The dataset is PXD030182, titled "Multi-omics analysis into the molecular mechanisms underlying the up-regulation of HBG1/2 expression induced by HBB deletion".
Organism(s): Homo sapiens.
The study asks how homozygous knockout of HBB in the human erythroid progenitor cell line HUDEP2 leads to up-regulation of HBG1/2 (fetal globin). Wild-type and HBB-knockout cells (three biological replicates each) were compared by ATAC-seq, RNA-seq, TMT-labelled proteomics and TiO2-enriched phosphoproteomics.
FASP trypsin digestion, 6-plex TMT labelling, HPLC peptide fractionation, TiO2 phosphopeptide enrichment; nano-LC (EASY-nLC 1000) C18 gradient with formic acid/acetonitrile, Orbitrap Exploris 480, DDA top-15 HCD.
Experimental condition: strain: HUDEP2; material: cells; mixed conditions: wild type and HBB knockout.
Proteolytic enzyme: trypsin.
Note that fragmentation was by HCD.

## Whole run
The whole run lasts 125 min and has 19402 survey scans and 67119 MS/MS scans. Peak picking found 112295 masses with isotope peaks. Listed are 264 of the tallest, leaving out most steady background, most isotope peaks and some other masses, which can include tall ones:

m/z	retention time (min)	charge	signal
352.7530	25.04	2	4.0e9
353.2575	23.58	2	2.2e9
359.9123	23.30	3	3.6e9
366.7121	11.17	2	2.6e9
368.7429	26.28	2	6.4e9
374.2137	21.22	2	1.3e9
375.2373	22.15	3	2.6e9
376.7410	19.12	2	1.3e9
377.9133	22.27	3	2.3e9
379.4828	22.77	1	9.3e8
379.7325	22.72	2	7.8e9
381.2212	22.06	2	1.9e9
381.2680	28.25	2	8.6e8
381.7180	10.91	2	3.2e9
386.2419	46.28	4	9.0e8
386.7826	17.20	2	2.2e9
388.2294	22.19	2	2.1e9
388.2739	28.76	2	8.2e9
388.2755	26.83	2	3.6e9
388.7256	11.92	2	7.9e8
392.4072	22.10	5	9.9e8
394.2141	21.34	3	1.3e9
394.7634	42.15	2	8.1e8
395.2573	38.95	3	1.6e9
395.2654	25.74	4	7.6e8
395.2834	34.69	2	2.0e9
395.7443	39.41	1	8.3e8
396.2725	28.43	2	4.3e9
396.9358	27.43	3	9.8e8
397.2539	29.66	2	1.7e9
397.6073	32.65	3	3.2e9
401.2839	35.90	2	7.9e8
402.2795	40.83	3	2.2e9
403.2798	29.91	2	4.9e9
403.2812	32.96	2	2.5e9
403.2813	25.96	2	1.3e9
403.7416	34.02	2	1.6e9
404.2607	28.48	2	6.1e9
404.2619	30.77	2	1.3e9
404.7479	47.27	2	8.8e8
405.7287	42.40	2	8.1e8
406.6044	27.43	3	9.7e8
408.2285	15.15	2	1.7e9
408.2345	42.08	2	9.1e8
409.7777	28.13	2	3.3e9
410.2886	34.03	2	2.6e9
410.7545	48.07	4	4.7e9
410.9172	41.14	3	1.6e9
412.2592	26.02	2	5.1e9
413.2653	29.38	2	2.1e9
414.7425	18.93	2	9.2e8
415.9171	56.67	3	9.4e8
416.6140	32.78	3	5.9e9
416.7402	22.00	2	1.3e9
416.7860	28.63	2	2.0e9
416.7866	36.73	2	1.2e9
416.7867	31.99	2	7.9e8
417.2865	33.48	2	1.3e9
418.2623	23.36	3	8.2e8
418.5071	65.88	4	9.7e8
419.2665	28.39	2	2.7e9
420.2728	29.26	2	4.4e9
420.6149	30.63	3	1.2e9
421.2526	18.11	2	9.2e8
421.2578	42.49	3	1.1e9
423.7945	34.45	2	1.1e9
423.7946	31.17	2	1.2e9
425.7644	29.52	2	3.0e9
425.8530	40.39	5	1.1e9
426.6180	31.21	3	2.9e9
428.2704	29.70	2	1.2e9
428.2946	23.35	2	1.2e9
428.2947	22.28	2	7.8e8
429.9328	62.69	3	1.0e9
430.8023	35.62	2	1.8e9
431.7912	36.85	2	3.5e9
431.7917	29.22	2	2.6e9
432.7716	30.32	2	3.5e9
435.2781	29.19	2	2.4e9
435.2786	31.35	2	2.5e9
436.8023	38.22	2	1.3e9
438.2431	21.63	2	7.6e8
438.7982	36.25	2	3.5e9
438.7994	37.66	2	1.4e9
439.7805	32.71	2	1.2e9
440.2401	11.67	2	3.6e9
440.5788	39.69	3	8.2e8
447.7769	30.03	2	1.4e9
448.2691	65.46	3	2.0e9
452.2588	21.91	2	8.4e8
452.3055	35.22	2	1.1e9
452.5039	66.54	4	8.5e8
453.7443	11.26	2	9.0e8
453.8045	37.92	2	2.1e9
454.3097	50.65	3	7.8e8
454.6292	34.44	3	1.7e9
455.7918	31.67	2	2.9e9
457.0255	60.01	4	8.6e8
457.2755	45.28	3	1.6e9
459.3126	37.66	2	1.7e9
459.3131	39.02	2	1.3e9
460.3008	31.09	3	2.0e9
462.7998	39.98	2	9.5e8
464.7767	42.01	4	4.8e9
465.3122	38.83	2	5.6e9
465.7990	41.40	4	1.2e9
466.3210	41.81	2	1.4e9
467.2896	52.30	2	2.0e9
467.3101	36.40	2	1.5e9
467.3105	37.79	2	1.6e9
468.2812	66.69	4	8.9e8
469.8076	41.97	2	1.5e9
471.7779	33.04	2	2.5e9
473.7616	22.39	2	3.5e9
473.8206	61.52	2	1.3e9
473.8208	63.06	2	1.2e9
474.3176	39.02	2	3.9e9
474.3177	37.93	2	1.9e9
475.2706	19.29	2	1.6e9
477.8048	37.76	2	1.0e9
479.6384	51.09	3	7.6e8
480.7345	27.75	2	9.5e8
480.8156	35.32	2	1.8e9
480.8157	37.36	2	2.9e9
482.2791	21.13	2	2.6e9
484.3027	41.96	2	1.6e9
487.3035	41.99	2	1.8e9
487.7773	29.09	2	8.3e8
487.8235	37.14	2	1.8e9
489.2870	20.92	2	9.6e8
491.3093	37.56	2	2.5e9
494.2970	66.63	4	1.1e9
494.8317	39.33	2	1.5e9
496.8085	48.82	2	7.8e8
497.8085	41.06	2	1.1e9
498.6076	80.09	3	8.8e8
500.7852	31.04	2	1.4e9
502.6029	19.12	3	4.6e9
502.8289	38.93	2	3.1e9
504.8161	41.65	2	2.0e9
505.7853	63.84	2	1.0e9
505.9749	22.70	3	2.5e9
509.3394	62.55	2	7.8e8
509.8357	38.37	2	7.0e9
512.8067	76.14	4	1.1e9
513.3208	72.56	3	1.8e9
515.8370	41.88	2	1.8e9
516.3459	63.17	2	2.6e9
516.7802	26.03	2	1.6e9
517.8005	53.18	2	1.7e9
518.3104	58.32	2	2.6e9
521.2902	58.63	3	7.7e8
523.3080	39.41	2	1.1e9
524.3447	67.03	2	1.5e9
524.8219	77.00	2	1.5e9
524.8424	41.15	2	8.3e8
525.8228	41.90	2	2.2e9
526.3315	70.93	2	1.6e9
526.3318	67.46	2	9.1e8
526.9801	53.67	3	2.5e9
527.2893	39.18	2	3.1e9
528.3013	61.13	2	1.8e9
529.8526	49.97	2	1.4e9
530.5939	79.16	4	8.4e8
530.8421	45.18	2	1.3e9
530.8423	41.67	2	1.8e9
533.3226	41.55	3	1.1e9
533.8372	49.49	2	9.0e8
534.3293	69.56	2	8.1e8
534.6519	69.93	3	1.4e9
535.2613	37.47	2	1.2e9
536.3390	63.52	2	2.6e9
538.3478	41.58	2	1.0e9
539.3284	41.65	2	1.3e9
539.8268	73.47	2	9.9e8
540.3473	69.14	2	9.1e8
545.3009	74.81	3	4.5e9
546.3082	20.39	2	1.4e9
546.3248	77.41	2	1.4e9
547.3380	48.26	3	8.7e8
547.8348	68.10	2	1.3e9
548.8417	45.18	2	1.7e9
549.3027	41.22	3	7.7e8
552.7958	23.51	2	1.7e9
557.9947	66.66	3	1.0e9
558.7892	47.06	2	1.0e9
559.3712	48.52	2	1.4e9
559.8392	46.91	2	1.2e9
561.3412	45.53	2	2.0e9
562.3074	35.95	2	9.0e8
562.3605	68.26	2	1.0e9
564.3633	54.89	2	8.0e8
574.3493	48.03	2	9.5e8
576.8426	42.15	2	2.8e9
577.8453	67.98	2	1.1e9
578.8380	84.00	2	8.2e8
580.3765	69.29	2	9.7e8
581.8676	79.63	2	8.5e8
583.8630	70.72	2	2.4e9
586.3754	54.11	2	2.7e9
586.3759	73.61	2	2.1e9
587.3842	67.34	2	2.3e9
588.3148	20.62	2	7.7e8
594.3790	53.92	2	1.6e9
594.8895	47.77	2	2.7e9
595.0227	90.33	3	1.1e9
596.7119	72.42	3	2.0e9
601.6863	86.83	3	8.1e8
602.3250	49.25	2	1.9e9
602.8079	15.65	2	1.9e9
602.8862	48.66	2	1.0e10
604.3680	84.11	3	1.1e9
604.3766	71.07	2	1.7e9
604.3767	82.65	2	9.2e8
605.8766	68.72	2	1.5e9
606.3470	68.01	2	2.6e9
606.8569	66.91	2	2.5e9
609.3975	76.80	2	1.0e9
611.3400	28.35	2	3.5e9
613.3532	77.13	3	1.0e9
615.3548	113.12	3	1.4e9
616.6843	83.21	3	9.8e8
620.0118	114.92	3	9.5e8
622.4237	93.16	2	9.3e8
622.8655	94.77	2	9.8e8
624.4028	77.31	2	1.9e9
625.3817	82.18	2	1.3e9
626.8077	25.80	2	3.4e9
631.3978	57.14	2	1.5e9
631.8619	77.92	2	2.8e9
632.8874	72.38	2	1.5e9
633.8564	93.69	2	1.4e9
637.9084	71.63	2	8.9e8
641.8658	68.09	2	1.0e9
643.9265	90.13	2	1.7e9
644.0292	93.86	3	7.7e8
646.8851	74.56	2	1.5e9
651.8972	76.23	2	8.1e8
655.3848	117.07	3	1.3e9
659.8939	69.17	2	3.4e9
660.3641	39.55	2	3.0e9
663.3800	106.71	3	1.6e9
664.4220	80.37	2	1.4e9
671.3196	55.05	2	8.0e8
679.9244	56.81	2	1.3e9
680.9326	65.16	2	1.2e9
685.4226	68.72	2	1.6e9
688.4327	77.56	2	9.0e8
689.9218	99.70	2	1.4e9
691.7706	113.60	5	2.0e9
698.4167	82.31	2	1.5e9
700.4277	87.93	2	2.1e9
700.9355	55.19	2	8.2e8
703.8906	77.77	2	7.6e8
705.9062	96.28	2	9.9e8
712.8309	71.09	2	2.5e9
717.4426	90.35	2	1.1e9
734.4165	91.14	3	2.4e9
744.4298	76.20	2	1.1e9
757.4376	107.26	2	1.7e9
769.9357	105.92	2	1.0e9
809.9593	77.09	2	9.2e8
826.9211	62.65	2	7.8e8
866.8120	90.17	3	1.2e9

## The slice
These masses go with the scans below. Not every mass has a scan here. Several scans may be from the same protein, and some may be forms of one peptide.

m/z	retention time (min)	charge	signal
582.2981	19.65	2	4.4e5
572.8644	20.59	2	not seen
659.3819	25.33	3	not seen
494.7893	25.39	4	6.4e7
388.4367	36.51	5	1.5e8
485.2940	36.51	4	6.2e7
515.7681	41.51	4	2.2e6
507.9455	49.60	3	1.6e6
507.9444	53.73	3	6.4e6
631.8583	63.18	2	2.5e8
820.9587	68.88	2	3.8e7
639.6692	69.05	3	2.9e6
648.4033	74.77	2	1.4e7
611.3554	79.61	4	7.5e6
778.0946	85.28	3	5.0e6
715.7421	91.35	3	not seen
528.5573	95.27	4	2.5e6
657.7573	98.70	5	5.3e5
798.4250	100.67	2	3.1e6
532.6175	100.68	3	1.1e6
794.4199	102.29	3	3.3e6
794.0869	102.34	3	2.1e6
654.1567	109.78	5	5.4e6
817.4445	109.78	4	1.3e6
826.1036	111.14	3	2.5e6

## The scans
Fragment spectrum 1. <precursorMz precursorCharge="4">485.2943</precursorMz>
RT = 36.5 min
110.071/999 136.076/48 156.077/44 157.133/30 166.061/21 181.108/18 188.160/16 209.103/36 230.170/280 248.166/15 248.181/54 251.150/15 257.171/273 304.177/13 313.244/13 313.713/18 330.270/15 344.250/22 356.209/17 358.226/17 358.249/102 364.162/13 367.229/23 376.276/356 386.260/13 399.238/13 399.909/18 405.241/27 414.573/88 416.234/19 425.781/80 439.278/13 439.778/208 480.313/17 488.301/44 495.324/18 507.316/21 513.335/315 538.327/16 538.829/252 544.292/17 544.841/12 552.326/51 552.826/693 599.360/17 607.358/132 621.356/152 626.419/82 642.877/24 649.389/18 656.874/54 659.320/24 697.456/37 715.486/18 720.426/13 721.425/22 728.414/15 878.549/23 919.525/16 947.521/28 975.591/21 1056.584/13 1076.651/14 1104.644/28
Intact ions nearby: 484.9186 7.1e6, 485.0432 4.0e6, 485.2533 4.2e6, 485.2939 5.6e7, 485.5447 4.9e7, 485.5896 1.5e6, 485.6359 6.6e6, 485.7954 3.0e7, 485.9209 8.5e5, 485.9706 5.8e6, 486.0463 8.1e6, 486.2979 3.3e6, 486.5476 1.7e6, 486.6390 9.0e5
Peptide: (+229.16)-QK(+229.16)YPEHAIHK(+229.16)
How sure: almost certain, 99%
From: DNA replication licensing factor MCM5 (MCM5, P33992)
Interpreted peaks: 110.071: imm(H), 136.076: imm(Y), 181.108: HA-CO internal, 209.103: HA internal, 230.170: whole tag, 251.150: IH internal, 257.171: y2++, 313.713: y3++, 358.226: b1+, 358.249: b2++, 364.162: PEH internal, 376.276: y1+, 414.573: b6+++, 439.778: b3++, 488.301: b4++, 495.324: y2-H2O+, 513.335: y2+, 552.826: b5++, 621.356: b6++, 626.419: y3+, 656.874: b7++, 697.456: y4+, 715.486: b2+, 878.549: b3+, 1076.651: a5+, 1104.644: b5+

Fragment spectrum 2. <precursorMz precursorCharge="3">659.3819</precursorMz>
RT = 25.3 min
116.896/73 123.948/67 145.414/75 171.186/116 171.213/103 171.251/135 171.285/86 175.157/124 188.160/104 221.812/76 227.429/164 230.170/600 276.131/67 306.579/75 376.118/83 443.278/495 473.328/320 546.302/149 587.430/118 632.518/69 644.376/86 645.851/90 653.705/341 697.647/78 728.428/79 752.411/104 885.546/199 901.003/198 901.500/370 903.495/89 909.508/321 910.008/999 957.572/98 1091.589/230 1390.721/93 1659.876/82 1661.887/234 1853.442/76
Peptide: [+229.1629]-K[+229.1629]C[+71.0371]NTDQAGRPK[+229.1629]
How sure: highly likely, 90%
From: DNA replication licensing factor MCM5 (MCM5, P33992)
Interpreted peaks: 230.170: whole tag, 443.278: y6++, 473.328: y2+, 546.302: b5++, 587.430: b1+, 645.851: b7++, 653.705: precursor-NH3+++, 752.411: b9++, 885.546: y6+, 1091.589: b5+

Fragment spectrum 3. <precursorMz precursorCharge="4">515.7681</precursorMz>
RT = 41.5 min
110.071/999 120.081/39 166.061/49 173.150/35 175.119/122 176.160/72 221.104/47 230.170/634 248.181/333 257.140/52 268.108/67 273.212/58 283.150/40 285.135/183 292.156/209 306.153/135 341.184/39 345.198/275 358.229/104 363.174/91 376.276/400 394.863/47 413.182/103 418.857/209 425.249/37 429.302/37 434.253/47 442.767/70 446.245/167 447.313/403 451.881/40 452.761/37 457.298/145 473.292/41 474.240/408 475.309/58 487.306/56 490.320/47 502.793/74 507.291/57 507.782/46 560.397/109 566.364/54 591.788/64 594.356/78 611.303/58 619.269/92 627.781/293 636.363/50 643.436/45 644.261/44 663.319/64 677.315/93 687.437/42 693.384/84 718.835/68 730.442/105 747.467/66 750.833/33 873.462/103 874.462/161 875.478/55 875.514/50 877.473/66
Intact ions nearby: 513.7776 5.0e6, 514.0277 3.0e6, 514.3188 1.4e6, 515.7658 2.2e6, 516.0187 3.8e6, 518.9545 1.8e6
Peptide: (+229.16)-DEHNEERDVM(+15.99)LAK(+229.16)
How sure: almost certain, 99%
From: DNA replication licensing factor MCM5 (MCM5, P33992)
Interpreted peaks: 110.071: imm(H), 230.170: whole tag, 306.153: b3++, 345.198: b1+, 363.174: b4++, 376.276: y1+, 418.857: b8+++, 429.302: y2-H2O+, 446.245: a2+, 447.313: y2+, 451.881: b9+++, 474.240: b2+, 560.397: y3+, 611.303: b3+, 619.269: b8-NH3++, 627.781: b8++, 643.436: y4-CH4SO+, 677.315: b9++, 750.833: b10++

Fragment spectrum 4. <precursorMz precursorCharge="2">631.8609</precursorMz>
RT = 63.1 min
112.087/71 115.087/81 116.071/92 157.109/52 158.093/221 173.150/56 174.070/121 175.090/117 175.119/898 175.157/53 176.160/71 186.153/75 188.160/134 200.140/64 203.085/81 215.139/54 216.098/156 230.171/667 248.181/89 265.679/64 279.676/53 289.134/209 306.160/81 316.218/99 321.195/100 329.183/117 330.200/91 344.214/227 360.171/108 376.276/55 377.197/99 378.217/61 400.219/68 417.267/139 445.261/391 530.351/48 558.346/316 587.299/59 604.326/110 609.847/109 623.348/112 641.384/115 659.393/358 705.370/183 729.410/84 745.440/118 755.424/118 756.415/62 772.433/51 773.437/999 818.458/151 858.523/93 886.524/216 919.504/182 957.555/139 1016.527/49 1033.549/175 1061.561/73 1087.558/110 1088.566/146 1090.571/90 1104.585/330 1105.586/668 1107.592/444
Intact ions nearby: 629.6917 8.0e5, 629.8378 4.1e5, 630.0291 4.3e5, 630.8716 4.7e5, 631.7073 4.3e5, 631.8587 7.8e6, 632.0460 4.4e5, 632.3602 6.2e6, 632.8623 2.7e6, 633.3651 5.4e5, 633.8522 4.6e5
Peptide: (+229.16)-NTLTNIAMR
How sure: almost certain, 99%
From: DNA replication licensing factor MCM5 (MCM5, P33992)
Interpreted peaks: 112.087: imm(R-NH3), 157.109: y1-H2O+, 158.093: y1-NH3+, 175.090: AM-CO internal, 175.119: y1+, 203.085: AM internal, 215.139: TL internal, 216.098: TN internal, 230.171: whole tag, 289.134: y2-NH3+, 306.160: y2+, 316.218: a1+, 329.183: LTN internal, 344.214: b1+, 360.171: y3-NH3+, 377.197: y3+, 400.219: TNIA internal, 417.267: a2+, 445.261: b2+, 530.351: a3+, 558.346: b3+, 587.299: y5-NH3+, 604.326: y5+, 623.348: precursor-NH3++, 641.384: b4-H2O+, 659.393: b4+, 705.370: y6+, 745.440: a5+, 755.424: b5-H2O+, 756.415: b5-NH3+, 773.437: b5+, 818.458: y7+, 858.523: a6+, 886.524: b6+, 919.504: y8+, 957.555: b7+

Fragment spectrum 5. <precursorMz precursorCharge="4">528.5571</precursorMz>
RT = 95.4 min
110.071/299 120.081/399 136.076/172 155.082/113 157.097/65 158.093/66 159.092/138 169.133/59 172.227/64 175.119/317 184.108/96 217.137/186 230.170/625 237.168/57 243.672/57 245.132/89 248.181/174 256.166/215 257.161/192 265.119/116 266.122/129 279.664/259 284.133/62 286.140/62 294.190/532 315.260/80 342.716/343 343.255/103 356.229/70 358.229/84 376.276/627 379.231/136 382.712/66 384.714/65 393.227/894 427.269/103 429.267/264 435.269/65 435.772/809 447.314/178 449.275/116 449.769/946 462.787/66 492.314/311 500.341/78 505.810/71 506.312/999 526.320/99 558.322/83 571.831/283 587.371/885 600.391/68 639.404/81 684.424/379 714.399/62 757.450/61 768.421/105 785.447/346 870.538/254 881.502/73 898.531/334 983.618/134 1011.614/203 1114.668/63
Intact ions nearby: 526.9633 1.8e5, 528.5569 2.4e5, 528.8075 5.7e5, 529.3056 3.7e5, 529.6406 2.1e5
Peptide: (+229.16)-RGDINLLMLGDPGT(-18.01)AK(+229.16)
How sure: highly likely, 85%
From: DNA replication licensing factor MCM5 (MCM5, P33992)
Interpreted peaks: 155.082: PG internal, 217.137: LM-CO internal, 230.170: whole tag, 245.132: LM internal, 279.664: b3++, 286.140: GDI internal, 294.190: y4++, 342.716: y5++, 376.276: y1+, 384.714: b5-NH3++, 393.227: b5++, 447.314: y2+, 449.769: b6++, 506.312: b7++, 558.322: b3+, 571.831: b8++, 587.371: y4+, 684.424: y5+, 714.399: b11++, 757.450: a5+, 768.421: b5-NH3+, 785.447: b5+, 870.538: a6+, 881.502: b6-NH3+, 898.531: b6+, 983.618: a7+, 1011.614: b7+

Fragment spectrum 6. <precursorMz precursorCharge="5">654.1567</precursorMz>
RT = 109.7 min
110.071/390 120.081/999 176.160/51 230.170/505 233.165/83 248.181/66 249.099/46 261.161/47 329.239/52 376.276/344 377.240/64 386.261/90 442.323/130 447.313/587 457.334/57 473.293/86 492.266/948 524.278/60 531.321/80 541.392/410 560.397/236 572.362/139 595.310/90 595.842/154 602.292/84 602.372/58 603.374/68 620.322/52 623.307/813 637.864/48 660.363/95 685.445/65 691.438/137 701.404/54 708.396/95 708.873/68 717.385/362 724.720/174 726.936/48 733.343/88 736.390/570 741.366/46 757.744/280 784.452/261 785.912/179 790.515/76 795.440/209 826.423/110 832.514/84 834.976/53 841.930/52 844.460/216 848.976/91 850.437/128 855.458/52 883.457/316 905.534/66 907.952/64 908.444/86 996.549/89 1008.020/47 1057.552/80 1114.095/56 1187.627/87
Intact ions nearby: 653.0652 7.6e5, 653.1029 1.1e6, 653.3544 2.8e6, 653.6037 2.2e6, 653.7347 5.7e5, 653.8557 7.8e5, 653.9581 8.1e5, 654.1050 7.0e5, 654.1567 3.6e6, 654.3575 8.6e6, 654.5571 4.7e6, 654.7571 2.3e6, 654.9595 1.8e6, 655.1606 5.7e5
Relative to scan 3, the neutral mass is about 1206.70 Da heavier. The peaks in common include scan 3's y1+, y2+ and y3+.
Peptide: (+229.16)-FDMIFIVK(+229.16)DEHNEERDVMLAK(+229.16)
How sure: almost certain, 99%
From: DNA replication licensing factor MCM5 (MCM5, P33992)
Interpreted peaks: 110.071: imm(H), 120.081: imm(F), 230.170: whole tag, 233.165: IF-CO internal, 261.161: IF internal, 376.276: y1+, 377.240: b1+, 447.313: y2+, 457.334: VK(+229.16) internal, 473.293: K(+229.16)D internal, 492.266: b2+, 524.278: y11+++, 531.321: y7++, 560.397: y3+, 572.362: VK(+229.16)D internal, 595.310: a3+, 595.842: y8++, 623.307: b3+, 660.363: y9++, 685.445: IVK(+229.16)D internal, 691.438: y4+, 701.404: VK(+229.16)DE internal, 708.396: a4+, 708.873: y10-NH3++, 717.385: y10++, 724.720: y14+++, 726.936: b8++, 736.390: b4+, 757.744: y15+++, 784.452: b9++, 785.912: y11++, 795.440: y16+++, 826.423: b16+++, 841.930: y12-NH3++, 844.460: y17+++, 848.976: b10++, 850.437: y12++, 855.458: a5+, 883.457: b5+, 905.534: y6+, 907.952: y13++, 996.549: b6+

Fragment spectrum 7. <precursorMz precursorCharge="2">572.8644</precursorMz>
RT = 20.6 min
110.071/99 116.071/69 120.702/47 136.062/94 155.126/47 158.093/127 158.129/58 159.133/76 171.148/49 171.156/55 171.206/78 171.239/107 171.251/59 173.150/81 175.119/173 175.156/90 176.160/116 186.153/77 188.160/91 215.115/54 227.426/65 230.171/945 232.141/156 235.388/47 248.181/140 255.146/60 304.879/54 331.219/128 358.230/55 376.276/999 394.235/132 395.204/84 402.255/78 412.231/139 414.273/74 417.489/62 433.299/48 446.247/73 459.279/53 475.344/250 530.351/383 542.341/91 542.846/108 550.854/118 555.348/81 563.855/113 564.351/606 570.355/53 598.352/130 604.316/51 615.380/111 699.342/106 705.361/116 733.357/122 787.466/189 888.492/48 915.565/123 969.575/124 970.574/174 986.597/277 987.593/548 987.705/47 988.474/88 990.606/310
Peptide: (+229.16)-TAGRPGK(+229.16)
How sure: highly likely, 95%
From: Transcriptional repressor p66-beta (GATAD2B, Q8WXI9)
Interpreted peaks: 230.171: whole tag, 331.219: b1+, 376.276: y1+, 402.255: b2+, 433.299: y2+, 459.279: b3+, 530.351: y3+, 563.855: precursor-H2O++, 564.351: precursor-NH3++, 598.352: b4-NH3+, 615.380: b4+

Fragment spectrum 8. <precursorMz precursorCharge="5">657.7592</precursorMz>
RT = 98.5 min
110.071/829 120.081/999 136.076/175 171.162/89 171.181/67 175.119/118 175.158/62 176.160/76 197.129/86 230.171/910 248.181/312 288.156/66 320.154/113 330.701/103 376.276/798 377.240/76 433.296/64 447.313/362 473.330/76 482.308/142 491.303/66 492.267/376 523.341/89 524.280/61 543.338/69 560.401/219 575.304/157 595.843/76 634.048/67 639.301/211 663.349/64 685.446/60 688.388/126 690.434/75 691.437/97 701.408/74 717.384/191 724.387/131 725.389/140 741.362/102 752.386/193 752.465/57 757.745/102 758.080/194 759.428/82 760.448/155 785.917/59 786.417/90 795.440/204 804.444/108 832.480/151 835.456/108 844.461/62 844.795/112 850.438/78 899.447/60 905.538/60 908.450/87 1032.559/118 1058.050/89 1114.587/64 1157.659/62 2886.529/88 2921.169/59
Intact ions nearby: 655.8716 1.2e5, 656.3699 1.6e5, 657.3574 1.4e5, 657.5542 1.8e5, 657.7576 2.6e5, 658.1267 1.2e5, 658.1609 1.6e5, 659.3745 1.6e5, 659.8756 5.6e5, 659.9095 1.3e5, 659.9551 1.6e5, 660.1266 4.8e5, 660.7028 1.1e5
Peptide: (+229.16)-FDM(+15.99)IFIVK(+229.16)DEHNEERDVMLAK(+229.16) via the M+2 peak
How sure: almost certain, 99%
From: DNA replication licensing factor MCM5 (MCM5, P33992)
Interpreted peaks: 110.071: imm(H), 120.081: imm(F), 230.171: whole tag, 376.276: y1+, 377.240: b1+, 447.313: y2+, 492.267: b2+, 524.280: y11+++, 560.401: y3+, 575.304: b3-CH4SO+, 595.843: y8++, 639.301: b3+, 685.446: IVK(+229.16)D internal, 688.388: b4-CH4SO+, 691.437: y4+, 701.408: VK(+229.16)DE internal, 717.384: y10++, 724.387: a4+, 725.389: a4+ 13C, 752.386: b4+, 757.745: y15+++, 758.080: y15+++ 13C, 785.917: y11++, 786.417: y11++ 13C, 795.440: y16+++, 835.456: b5-CH4SO+, 844.461: y17+++, 844.795: y17+++ 13C, 850.438: y12++, 899.447: b5+, 905.538: y6+, 908.450: b18+++

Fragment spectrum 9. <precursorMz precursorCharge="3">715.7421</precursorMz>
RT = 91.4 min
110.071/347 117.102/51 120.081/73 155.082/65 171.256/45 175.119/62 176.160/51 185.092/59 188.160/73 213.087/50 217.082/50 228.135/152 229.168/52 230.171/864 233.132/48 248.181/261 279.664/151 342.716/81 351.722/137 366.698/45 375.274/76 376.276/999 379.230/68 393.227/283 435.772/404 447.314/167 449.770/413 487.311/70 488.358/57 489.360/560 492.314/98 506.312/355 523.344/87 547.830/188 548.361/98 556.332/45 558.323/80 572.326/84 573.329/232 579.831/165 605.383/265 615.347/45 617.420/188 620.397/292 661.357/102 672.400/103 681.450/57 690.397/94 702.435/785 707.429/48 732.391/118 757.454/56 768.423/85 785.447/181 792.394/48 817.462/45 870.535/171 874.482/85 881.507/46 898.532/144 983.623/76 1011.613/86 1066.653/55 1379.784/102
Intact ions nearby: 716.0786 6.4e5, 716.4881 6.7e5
Against scan 5, the neutral mass is about 34.01 Da heavier. Shared peaks include that scan's b5+, b5++, b6+, b6++, b7+, b7++, y1+ and y2+.
Peptide: (+229.16)-RGDINLLM(+15.99)LGDPGTAK(+229.16)
How sure: almost certain, 99%
From: DNA replication licensing factor MCM5 (MCM5, P33992)
Interpreted peaks: 155.082: PG internal, 185.092: DP-CO internal, 213.087: DP internal, 228.135: IN internal, 230.171: whole tag, 279.664: b3++, 342.716: y5-H2O++, 351.722: y5++, 376.276: y1+, 393.227: b5++, 447.314: y2+, 449.770: b6++, 506.312: b7++, 548.361: y3+, 558.323: b3+, 579.831: b8++, 605.383: y4+, 615.347: y10-H2O++, 702.435: y5+, 757.454: a5+, 768.423: b5-NH3+, 785.447: b5+, 817.462: y6+, 870.535: a6+, 874.482: y7+, 881.507: b6-NH3+, 898.532: b6+, 983.623: a7+, 1011.613: b7+, 1379.784: b11-CH4SO+

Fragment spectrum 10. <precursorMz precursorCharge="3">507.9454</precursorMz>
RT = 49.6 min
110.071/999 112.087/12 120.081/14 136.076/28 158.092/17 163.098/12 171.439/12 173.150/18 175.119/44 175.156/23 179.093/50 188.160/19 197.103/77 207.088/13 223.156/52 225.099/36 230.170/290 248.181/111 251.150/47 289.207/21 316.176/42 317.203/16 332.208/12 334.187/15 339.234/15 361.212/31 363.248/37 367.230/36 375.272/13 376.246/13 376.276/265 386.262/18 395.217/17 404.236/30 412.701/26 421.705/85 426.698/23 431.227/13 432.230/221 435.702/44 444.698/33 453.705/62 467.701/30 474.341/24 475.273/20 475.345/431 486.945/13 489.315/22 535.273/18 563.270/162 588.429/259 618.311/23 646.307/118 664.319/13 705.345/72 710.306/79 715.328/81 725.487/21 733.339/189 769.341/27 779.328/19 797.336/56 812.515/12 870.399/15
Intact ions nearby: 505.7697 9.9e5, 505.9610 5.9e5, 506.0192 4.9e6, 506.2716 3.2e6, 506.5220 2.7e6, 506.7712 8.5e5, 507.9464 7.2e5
Peptide: (+229.16)-SDMM(+15.99)SHLVK(+229.16)
How sure: almost certain, 98%
From: DNA replication licensing factor MCM5 (MCM5, P33992)
Interpreted peaks: 110.071: imm(H), 197.103: SH-CO internal, 207.088: SH-H2O internal, 223.156: HL-CO internal, 225.099: SH internal, 230.170: whole tag, 251.150: HL internal, 289.207: a1+, 317.203: b1+, 363.248: y4++, 376.276: y1+, 404.236: a2+, 432.230: b2+, 467.701: b6++, 475.345: y2+, 535.273: a3+, 563.270: b3+, 588.429: y3+, 646.307: b4-CH4SO+, 710.306: b4+, 725.487: y4+, 733.339: b5-CH4SO+, 769.341: a5+, 779.328: b5-H2O+, 797.336: b5+, 812.515: y5+, 870.399: b6-CH4SO+

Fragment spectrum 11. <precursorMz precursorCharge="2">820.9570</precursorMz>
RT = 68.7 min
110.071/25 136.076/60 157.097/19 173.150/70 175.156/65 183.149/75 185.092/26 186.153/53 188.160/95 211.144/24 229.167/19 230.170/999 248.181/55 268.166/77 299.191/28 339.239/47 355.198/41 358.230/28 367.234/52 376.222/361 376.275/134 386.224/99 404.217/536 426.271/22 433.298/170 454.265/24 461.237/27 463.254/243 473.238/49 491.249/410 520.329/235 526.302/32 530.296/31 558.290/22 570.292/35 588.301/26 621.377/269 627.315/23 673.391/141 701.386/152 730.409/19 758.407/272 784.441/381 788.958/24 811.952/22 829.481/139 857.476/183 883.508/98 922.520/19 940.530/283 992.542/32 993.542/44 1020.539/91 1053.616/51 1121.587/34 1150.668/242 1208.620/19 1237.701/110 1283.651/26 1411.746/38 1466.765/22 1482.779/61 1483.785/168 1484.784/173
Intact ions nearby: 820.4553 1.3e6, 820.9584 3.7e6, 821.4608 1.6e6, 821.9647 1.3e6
Peptide: [+229.1629]-C[+71.0371]SPIGVYTSGK[+229.1629]
How sure: highly likely, 90%
From: DNA replication licensing factor MCM5 (MCM5, P33992)
Interpreted peaks: 136.076: imm(Y), 157.097: GV internal, 183.149: PI-CO internal, 185.092: SP internal, 211.144: PI internal, 230.170: whole tag, 268.166: PIG internal, 355.198: SPIG internal, 367.234: PIGV internal, 376.222: a1+, 376.275: y1+, 404.217: b1+, 433.298: y2+, 463.254: a2+, 473.238: b2-H2O+, 491.249: b2+, 520.329: y3+, 530.296: PIGVY internal, 570.292: b3-H2O+, 588.301: b3+, 621.377: y4+, 673.391: a4+, 701.386: b4+, 730.409: a5+, 758.407: b5+, 784.441: y5+, 811.952: precursor-H2O++, 829.481: a6+, 857.476: b6+, 883.508: y6+, 922.520: y7-H2O+, 940.530: y7+, 992.542: a7+, 1020.539: b7+, 1053.616: y8+, 1121.587: b8+, 1150.668: y9+, 1208.620: b9+, 1237.701: y10+

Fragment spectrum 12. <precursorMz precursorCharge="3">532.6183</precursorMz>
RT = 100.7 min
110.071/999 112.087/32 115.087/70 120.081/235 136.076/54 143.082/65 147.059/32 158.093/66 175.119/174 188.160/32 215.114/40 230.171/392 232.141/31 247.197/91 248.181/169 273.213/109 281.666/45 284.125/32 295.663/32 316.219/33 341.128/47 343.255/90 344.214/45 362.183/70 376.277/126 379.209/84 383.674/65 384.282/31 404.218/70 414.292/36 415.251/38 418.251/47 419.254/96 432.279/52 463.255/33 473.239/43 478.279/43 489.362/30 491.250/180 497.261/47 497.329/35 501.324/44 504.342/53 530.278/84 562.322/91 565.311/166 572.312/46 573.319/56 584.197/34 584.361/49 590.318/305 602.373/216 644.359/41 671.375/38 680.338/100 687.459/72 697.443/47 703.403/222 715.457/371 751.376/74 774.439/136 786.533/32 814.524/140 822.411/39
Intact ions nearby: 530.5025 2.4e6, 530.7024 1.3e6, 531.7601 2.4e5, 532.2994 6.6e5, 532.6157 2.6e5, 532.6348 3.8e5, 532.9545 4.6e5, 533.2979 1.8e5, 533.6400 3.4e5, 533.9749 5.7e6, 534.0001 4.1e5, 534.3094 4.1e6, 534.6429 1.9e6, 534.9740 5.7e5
Peptide: [+229.1629]-C[+71.0371]SVLAAAN[+0.9840]SVFGR
How sure: highly likely, 90%
From: DNA replication licensing factor MCM5 (MCM5, P33992)
Interpreted peaks: 112.087: imm(R-NH3), 120.081: imm(F), 158.093: y1-NH3+, 175.119: y1+, 215.114: y2-NH3+, 230.171: whole tag, 232.141: y2+, 362.183: y3-NH3+, 379.209: y3+, 404.218: b1+, 463.255: a2+, 473.239: b2-H2O+, 478.279: y4+, 491.250: b2+, 562.322: a3+, 565.311: y5+, 572.312: b3-H2O+, 590.318: b3+, 680.338: y6+, 703.403: b4+, 751.376: y7+, 774.439: b5+, 822.411: y8+

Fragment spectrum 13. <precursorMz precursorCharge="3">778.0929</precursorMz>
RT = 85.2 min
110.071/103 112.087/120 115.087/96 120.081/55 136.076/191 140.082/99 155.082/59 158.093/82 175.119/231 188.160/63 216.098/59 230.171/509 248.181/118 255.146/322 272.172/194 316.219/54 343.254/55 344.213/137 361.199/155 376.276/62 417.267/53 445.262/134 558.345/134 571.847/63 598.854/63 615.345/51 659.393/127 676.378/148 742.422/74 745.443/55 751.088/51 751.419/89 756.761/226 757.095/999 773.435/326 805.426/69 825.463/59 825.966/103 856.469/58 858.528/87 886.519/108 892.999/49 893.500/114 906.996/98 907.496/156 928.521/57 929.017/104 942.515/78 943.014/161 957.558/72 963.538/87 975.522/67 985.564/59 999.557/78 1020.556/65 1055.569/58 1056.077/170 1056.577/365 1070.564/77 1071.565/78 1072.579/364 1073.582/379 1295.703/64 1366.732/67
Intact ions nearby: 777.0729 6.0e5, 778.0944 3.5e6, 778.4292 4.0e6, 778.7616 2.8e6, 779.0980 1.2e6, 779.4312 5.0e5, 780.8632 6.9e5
Relative to scan 4, the neutral mass is about 1069.55 Da heavier. Recurring here: that scan's b1+, b2+, b3+, b4+, b5+, b6+, b7+ and y1+.
Peptide: (+229.16)-NTLTNIAM(+15.99)RPGLEGYALPR
How sure: almost certain, 99%
From: DNA replication licensing factor MCM5 (MCM5, P33992)
Interpreted peaks: 112.087: imm(R-NH3), 136.076: imm(Y), 158.093: y1-NH3+, 175.119: y1+, 230.171: whole tag, 255.146: y2-NH3+, 272.172: y2+, 316.219: a1+, 344.213: b1+, 417.267: a2+, 445.262: b2+, 558.345: b3+, 659.393: b4+, 676.378: y6+, 745.443: a5+, 756.761: precursor-CH4SO+++, 773.435: b5+, 805.426: y7+, 858.528: a6+, 886.519: b6+, 957.558: b7+, 975.522: y9+, 1072.579: y10+, 1073.582: y10+ 13C

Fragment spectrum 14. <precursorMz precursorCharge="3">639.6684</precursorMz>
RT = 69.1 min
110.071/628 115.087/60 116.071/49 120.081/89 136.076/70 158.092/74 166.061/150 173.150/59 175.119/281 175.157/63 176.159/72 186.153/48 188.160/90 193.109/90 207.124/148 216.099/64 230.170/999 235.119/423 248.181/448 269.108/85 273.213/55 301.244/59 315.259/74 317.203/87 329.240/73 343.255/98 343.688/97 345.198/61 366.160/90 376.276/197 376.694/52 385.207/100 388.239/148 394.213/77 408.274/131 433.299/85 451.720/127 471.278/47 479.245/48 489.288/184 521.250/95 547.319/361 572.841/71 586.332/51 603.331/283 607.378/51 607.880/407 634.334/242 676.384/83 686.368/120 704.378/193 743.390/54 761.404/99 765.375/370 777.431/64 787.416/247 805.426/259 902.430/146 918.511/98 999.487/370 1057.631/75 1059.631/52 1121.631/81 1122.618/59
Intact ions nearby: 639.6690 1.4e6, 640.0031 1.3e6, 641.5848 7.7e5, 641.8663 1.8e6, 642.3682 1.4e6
Peptide: (+229.16)-SATNTTLPHMLMSQR
How sure: almost certain, 99%
From: Transcriptional repressor p66-beta (GATAD2B, Q8WXI9)
Interpreted peaks: 110.071: imm(H), 158.092: y1-NH3+, 175.119: y1+, 207.124: PH-CO internal, 216.099: TN internal, 230.170: whole tag, 235.119: PH internal, 269.108: HM internal, 317.203: b1+, 366.160: PHM internal, 388.239: b2+, 451.720: y7++, 471.278: b3-H2O+, 479.245: LPHM internal, 489.288: b3+, 521.250: y4+, 603.331: b4+, 634.334: y5+, 676.384: a5+, 686.368: b5-H2O+, 704.378: b5+, 765.375: y6+, 777.431: a6+, 787.416: b6-H2O+, 805.426: b6+, 902.430: y7+, 918.511: b7+, 999.487: y8+

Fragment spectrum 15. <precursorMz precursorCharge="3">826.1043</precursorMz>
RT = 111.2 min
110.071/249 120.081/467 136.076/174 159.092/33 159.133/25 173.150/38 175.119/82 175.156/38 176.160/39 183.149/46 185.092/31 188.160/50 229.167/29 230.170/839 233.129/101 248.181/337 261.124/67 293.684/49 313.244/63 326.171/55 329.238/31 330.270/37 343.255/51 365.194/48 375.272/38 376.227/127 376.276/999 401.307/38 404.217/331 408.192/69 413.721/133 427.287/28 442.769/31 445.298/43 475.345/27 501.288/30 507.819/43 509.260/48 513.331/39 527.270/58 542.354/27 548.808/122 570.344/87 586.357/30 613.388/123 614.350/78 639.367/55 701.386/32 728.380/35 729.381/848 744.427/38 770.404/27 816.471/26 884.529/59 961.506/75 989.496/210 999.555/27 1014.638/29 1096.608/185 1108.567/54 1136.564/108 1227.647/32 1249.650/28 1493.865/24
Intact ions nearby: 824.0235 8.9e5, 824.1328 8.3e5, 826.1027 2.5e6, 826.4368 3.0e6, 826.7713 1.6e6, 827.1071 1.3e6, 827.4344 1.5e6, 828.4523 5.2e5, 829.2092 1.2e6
Peptide: [+229.1629]-C[+71.0371]PLDPYFIMPDK[+229.1629]C[+47.9847]K[+229.1629]
How sure: about even, 40%
From: DNA replication licensing factor MCM5 (MCM5, P33992), if the peptide is right
Interpreted peaks: 120.081: imm(F), 136.076: imm(Y), 230.170: whole tag, 233.129: PY-CO internal, 261.124: PY internal, 326.171: PLD internal, 376.276: y1+, 404.217: b1+, 408.192: PYF internal, 442.769: y3++, 509.260: y2-H2O+, 527.270: y2+, 548.808: y5++, 570.344: PDK[+229.1629] internal, 586.357: a3+, 614.350: b3+, 701.386: a4+, 729.381: b4+, 884.529: y3+, 961.506: a6+, 989.496: b6+, 999.555: y4+, 1096.608: y5+, 1108.567: a7+, 1136.564: b7+, 1227.647: y6+, 1249.650: b8+

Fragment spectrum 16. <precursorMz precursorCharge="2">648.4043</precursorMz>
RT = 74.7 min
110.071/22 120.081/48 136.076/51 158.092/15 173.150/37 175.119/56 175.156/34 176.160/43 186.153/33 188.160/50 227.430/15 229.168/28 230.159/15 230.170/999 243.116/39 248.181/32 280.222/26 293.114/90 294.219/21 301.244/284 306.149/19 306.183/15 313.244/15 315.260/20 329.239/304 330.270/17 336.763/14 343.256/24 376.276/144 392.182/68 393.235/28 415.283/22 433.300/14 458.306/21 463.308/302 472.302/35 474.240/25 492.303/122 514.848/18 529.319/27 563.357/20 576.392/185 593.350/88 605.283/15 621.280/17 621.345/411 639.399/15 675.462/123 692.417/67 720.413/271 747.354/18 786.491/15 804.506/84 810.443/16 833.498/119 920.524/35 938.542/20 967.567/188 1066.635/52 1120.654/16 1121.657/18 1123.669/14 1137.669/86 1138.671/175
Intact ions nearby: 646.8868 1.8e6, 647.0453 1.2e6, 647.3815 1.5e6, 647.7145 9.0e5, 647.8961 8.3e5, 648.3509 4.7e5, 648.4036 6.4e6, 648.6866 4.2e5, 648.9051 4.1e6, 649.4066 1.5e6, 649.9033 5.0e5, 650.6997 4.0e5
Peptide: (+229.16)-VYEVISK(+229.16)
How sure: almost certain, 99%
From: DNA replication licensing factor MCM5 (MCM5, P33992)
Interpreted peaks: 136.076: imm(Y), 230.170: whole tag, 293.114: YE internal, 301.244: a1+, 329.239: b1+, 376.276: y1+, 392.182: YEV internal, 463.308: y2+, 492.303: b2+, 576.392: y3+, 593.350: a3+, 621.345: b3+, 639.399: precursor-H2O++, 675.462: y4+, 692.417: a4+, 720.413: b4+, 786.491: y5-H2O+, 804.506: y5+, 833.498: b5+, 920.524: b6+, 967.567: y6+

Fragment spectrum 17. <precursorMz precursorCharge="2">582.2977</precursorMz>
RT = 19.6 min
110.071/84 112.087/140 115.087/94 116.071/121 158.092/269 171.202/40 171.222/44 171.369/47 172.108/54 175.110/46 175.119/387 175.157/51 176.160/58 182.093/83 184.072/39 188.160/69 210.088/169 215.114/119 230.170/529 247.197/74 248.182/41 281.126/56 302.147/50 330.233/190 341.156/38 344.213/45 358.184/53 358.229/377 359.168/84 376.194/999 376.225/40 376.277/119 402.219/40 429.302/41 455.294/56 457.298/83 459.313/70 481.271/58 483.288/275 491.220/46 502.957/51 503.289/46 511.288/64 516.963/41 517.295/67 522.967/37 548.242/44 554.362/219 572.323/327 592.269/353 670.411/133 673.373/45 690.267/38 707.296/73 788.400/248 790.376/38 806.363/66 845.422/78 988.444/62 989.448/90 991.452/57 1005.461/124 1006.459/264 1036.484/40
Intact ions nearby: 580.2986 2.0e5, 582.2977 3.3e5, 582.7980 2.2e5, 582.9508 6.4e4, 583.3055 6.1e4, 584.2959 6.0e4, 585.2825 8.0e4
Peptide: (+229.16)-QVDTDGSGR
How sure: almost certain, 99%
From: DNA replication licensing factor MCM5 (MCM5, P33992)
Interpreted peaks: 112.087: imm(R-NH3), 158.092: y1-NH3+, 175.119: y1+, 215.114: y2-NH3+, 230.170: whole tag, 302.147: y3-NH3+, 330.233: a1+, 358.184: y4-H2O+, 358.229: b1+, 359.168: y4-NH3+, 376.194: y4+, 429.302: a2+, 457.298: b2+, 491.220: y5+, 572.323: b3+, 592.269: y6+, 673.373: b4+, 690.267: y7-NH3+, 707.296: y7+, 788.400: b5+, 806.363: y8+, 845.422: b6+

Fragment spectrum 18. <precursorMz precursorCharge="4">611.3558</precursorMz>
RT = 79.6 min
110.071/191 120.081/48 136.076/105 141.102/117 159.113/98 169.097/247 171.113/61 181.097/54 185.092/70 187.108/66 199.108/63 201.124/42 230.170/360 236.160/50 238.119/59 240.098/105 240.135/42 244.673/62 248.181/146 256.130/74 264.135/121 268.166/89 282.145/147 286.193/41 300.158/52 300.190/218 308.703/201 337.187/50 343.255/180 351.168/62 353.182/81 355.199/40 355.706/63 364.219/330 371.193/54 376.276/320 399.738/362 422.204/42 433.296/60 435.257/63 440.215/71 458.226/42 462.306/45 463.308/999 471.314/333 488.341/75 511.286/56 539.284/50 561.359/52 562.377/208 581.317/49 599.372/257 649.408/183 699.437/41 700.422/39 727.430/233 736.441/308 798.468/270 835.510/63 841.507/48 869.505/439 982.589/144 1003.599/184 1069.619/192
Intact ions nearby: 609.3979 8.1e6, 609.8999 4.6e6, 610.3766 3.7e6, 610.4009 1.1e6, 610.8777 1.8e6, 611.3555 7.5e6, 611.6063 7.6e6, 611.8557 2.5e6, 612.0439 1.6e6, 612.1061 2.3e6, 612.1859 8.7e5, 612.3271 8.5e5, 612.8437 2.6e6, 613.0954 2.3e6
Peptide: (+229.16)-LQQQAALSPTTAPAVSSVSK(+229.16)
How sure: almost certain, 99%
From: Transcriptional repressor p66-beta (GATAD2B, Q8WXI9)
Interpreted peaks: 141.102: AP-CO internal, 159.113: VS-CO internal, 169.097: AP internal, 171.113: AV internal, 181.097: PT-H2O internal, 185.092: SP internal, 187.108: VS internal, 199.108: PT internal, 201.124: LS internal, 230.170: whole tag, 240.135: APA internal, 268.166: PAV internal, 282.145: PTT-H2O internal, 300.158: PTT internal, 343.255: b1+, 355.199: PAVS internal, 371.193: PTTA internal, 376.276: y1+, 463.308: y2+, 471.314: b2+, 539.284: PTTAPA internal, 562.377: y3+, 599.372: b3+, 649.408: y4+, 699.437: a4+, 727.430: b4+, 736.441: y5+, 798.468: b5+, 835.510: y6+, 841.507: a6+, 869.505: b6+, 982.589: b7+, 1003.599: y8+, 1069.619: b8+

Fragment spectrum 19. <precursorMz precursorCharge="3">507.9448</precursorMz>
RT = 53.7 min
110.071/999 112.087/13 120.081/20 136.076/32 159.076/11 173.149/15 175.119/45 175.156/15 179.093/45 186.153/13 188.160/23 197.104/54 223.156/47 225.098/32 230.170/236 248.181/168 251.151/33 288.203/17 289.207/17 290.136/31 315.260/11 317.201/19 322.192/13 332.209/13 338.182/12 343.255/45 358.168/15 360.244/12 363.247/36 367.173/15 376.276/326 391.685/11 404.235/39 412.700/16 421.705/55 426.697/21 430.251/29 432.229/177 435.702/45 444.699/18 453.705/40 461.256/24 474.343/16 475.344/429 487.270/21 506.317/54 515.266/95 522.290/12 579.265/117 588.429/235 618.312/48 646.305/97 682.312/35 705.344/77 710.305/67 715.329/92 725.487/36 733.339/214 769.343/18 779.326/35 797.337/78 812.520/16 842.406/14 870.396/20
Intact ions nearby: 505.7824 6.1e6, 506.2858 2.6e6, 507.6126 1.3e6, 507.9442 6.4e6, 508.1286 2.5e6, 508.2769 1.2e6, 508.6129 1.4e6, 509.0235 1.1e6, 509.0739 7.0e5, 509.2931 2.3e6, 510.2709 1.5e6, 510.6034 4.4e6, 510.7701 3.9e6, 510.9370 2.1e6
Same precursor as scan 10, but 4 min later. A modification may sit on another residue here, which would move the fragments between the two sites. The peaks in common include that scan's b4+, b5+, y1+, y2+, y3+, y4+, y4++ and y5+.
Peptide: (+229.16)-SDM(+15.99)MSHLVK(+229.16)
How sure: almost certain, 98%
From: DNA replication licensing factor MCM5 (MCM5, P33992)
Interpreted peaks: 110.071: imm(H), 197.104: SH-CO internal, 223.156: HL-CO internal, 225.098: SH internal, 230.170: whole tag, 251.151: HL internal, 289.207: a1+, 317.201: b1+, 338.182: SHL internal, 363.247: y4++, 376.276: y1+, 404.235: a2+, 432.229: b2+, 475.344: y2+, 515.266: b3-CH4SO+, 579.265: b3+, 588.429: y3+, 646.305: b4-CH4SO+, 682.312: a4+, 710.305: b4+, 725.487: y4+, 733.339: b5-CH4SO+, 769.343: a5+, 779.326: b5-H2O+, 797.337: b5+, 812.520: y5+, 870.396: b6-CH4SO+

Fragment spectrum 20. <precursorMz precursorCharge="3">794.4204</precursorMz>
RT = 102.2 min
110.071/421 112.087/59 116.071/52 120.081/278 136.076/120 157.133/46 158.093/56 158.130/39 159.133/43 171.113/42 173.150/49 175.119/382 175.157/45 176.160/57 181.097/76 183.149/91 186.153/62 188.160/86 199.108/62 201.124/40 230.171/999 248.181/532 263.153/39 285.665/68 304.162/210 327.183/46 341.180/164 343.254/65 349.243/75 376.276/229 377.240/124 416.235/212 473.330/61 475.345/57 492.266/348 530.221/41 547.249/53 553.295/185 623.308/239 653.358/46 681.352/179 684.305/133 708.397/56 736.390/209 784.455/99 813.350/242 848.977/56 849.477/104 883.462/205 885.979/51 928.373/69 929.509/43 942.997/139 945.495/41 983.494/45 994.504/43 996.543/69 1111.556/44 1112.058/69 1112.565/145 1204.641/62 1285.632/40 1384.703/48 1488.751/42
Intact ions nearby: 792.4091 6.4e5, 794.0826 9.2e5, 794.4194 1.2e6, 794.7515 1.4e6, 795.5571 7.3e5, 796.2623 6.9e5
Peptide: (+229.16)-FDMIFIVK(+229.16)DEHNEER via the M+1 peak
How sure: almost certain, 99%
From: DNA replication licensing factor MCM5 (MCM5, P33992)
Interpreted peaks: 110.071: imm(H), 112.087: imm(R-NH3), 120.081: imm(F), 158.093: y1-NH3+, 175.119: y1+, 230.171: whole tag, 304.162: y2+, 349.243: a1+, 377.240: b1+, 492.266: b2+, 530.221: y4-NH3+, 547.249: y4+, 623.308: b3+, 684.305: y5+, 708.397: a4+, 736.390: b4+, 784.455: b9++, 813.350: y6+, 848.977: b10++, 849.477: b10++ 13C, 883.462: b5+, 928.373: y7+, 996.543: b6+, 1285.632: y8+, 1384.703: y9+

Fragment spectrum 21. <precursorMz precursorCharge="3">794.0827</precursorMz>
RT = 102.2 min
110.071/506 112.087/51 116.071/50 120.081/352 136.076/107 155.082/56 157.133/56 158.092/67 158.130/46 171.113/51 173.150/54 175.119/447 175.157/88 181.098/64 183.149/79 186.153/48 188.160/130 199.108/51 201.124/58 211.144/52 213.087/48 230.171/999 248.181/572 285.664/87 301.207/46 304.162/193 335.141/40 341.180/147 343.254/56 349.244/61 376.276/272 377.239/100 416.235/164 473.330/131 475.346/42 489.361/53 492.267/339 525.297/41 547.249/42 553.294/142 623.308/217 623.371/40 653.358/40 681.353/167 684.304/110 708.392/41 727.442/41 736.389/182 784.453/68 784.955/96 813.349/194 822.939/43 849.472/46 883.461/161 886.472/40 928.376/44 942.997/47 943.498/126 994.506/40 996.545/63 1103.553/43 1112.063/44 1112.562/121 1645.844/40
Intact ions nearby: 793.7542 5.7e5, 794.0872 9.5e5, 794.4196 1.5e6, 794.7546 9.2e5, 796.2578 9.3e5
Against scan 6, the neutral mass is about 886.52 Da lighter. The peaks in common include scan 6's b1+, b2+, b3+, b4+, b5+, b6+ and b9++.
Peptide: (+229.16)-FDMIFIVK(+229.16)DEHNEER
How sure: almost certain, 99%
From: DNA replication licensing factor MCM5 (MCM5, P33992)
Interpreted peaks: 110.071: imm(H), 112.087: imm(R-NH3), 120.081: imm(F), 158.092: y1-NH3+, 175.119: y1+, 230.171: whole tag, 304.162: y2+, 349.244: a1+, 377.239: b1+, 492.267: b2+, 547.249: y4+, 623.308: b3+, 684.304: y5+, 708.392: a4+, 736.389: b4+, 784.453: b9++, 784.955: b9++ 13C, 813.349: y6+, 822.939: y11++, 883.461: b5+, 928.376: y7+, 996.545: b6+

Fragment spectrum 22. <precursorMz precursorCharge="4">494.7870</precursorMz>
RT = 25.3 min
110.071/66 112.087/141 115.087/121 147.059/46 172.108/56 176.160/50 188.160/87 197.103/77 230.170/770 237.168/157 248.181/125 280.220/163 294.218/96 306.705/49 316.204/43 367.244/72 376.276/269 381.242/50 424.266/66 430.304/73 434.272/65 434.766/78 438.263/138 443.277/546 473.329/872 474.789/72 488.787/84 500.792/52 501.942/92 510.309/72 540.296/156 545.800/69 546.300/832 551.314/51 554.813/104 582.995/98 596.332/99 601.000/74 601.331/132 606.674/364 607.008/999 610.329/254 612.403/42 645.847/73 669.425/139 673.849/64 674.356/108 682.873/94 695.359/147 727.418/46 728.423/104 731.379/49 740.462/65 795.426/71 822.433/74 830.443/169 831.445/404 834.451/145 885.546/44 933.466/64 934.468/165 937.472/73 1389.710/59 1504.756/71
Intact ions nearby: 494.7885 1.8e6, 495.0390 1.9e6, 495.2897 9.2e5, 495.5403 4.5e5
The same neutral mass as scan 2, in a different charge state and at about the same time. The peaks in common include scan 2's b5++, b7++, y2+, y6+ and y6++.
Peptide: [+229.1629]-K[+229.1629]C[+71.0371]NTDQAGRPK[+229.1629]
How sure: highly likely, 90%
From: DNA replication licensing factor MCM5 (MCM5, P33992)
Interpreted peaks: 112.087: imm(R-NH3), 230.170: whole tag, 237.168: y2++, 294.218: b1++, 306.705: y3-NH3++, 376.276: y1+, 381.242: b2++, 434.766: y6-NH3++, 438.263: b3++, 443.277: y6++, 473.329: y2+, 488.787: b4++, 500.792: y7++, 501.942: b9+++, 546.300: b5++, 551.314: y8++, 610.329: b6++, 612.403: y3-NH3+, 645.847: b7++, 669.425: y4-NH3+, 674.356: b8++, 695.359: y10++, 740.462: y5-NH3+, 885.546: y6+, 1389.710: y10+

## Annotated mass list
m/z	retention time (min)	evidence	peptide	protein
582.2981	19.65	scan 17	(+229.16)-QVDTDGSGR	MCM5
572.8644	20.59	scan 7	(+229.16)-TAGRPGK(+229.16)	GATAD2B
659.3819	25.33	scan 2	[+229.1629]-K[+229.1629]C[+71.0371]NTDQAGRPK[+229.1629]	MCM5
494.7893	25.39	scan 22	[+229.1629]-K[+229.1629]C[+71.0371]NTDQAGRPK[+229.1629]	MCM5
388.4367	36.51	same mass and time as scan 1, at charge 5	(+229.16)-QK(+229.16)YPEHAIHK(+229.16)	MCM5
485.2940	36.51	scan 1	(+229.16)-QK(+229.16)YPEHAIHK(+229.16)	MCM5
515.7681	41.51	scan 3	(+229.16)-DEHNEERDVM(+15.99)LAK(+229.16)	MCM5
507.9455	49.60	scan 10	(+229.16)-SDMM(+15.99)SHLVK(+229.16)	MCM5
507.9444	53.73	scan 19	(+229.16)-SDM(+15.99)MSHLVK(+229.16)	MCM5
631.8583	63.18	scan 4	(+229.16)-NTLTNIAMR	MCM5
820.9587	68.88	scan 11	[+229.1629]-C[+71.0371]SPIGVYTSGK[+229.1629]	MCM5
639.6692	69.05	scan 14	(+229.16)-SATNTTLPHMLMSQR	GATAD2B
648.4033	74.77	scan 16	(+229.16)-VYEVISK(+229.16)	MCM5
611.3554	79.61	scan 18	(+229.16)-LQQQAALSPTTAPAVSSVSK(+229.16)	GATAD2B
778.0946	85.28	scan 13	(+229.16)-NTLTNIAM(+15.99)RPGLEGYALPR	MCM5
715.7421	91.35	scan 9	(+229.16)-RGDINLLM(+15.99)LGDPGTAK(+229.16)	MCM5
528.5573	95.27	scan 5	(+229.16)-RGDINLLMLGDPGT(-18.01)AK(+229.16)	MCM5
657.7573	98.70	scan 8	(+229.16)-FDM(+15.99)IFIVK(+229.16)DEHNEERDVMLAK(+229.16) via the M+2 peak	MCM5
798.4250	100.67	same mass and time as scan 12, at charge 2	[+229.1629]-C[+71.0371]SVLAAAN[+0.9840]SVFGR	MCM5
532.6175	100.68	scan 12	[+229.1629]-C[+71.0371]SVLAAAN[+0.9840]SVFGR	MCM5
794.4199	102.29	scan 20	(+229.16)-FDMIFIVK(+229.16)DEHNEER via the M+1 peak	MCM5
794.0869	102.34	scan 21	(+229.16)-FDMIFIVK(+229.16)DEHNEER	MCM5
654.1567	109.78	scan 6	(+229.16)-FDMIFIVK(+229.16)DEHNEERDVMLAK(+229.16)	MCM5
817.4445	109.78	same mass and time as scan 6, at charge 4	(+229.16)-FDMIFIVK(+229.16)DEHNEERDVMLAK(+229.16)	MCM5
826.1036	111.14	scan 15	[+229.1629]-C[+71.0371]PLDPYFIMPDK[+229.1629]C[+47.9847]K[+229.1629] (only a guess)	MCM5, if the peptide is right

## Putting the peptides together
- Scans 1, 2, 3, 4, 5, 6, 8, 9, 10, 11, 12, 13, 16, 17, 19, 20, 21 and 22: 13 peptides of DNA replication licensing factor MCM5 (MCM5, P33992). These scans cover residues 142-150, 177-206, 300-308, 331-337, 372-387, 397-407, 482-494, 514-534 and 701-710 of its 734 residues. Scan 15 may belong here too.
- Scans 7, 14 and 18: 3 peptides of Transcriptional repressor p66-beta (GATAD2B, Q8WXI9). These scans cover residues 91-97, 250-264 and 479-498 of its 593 residues.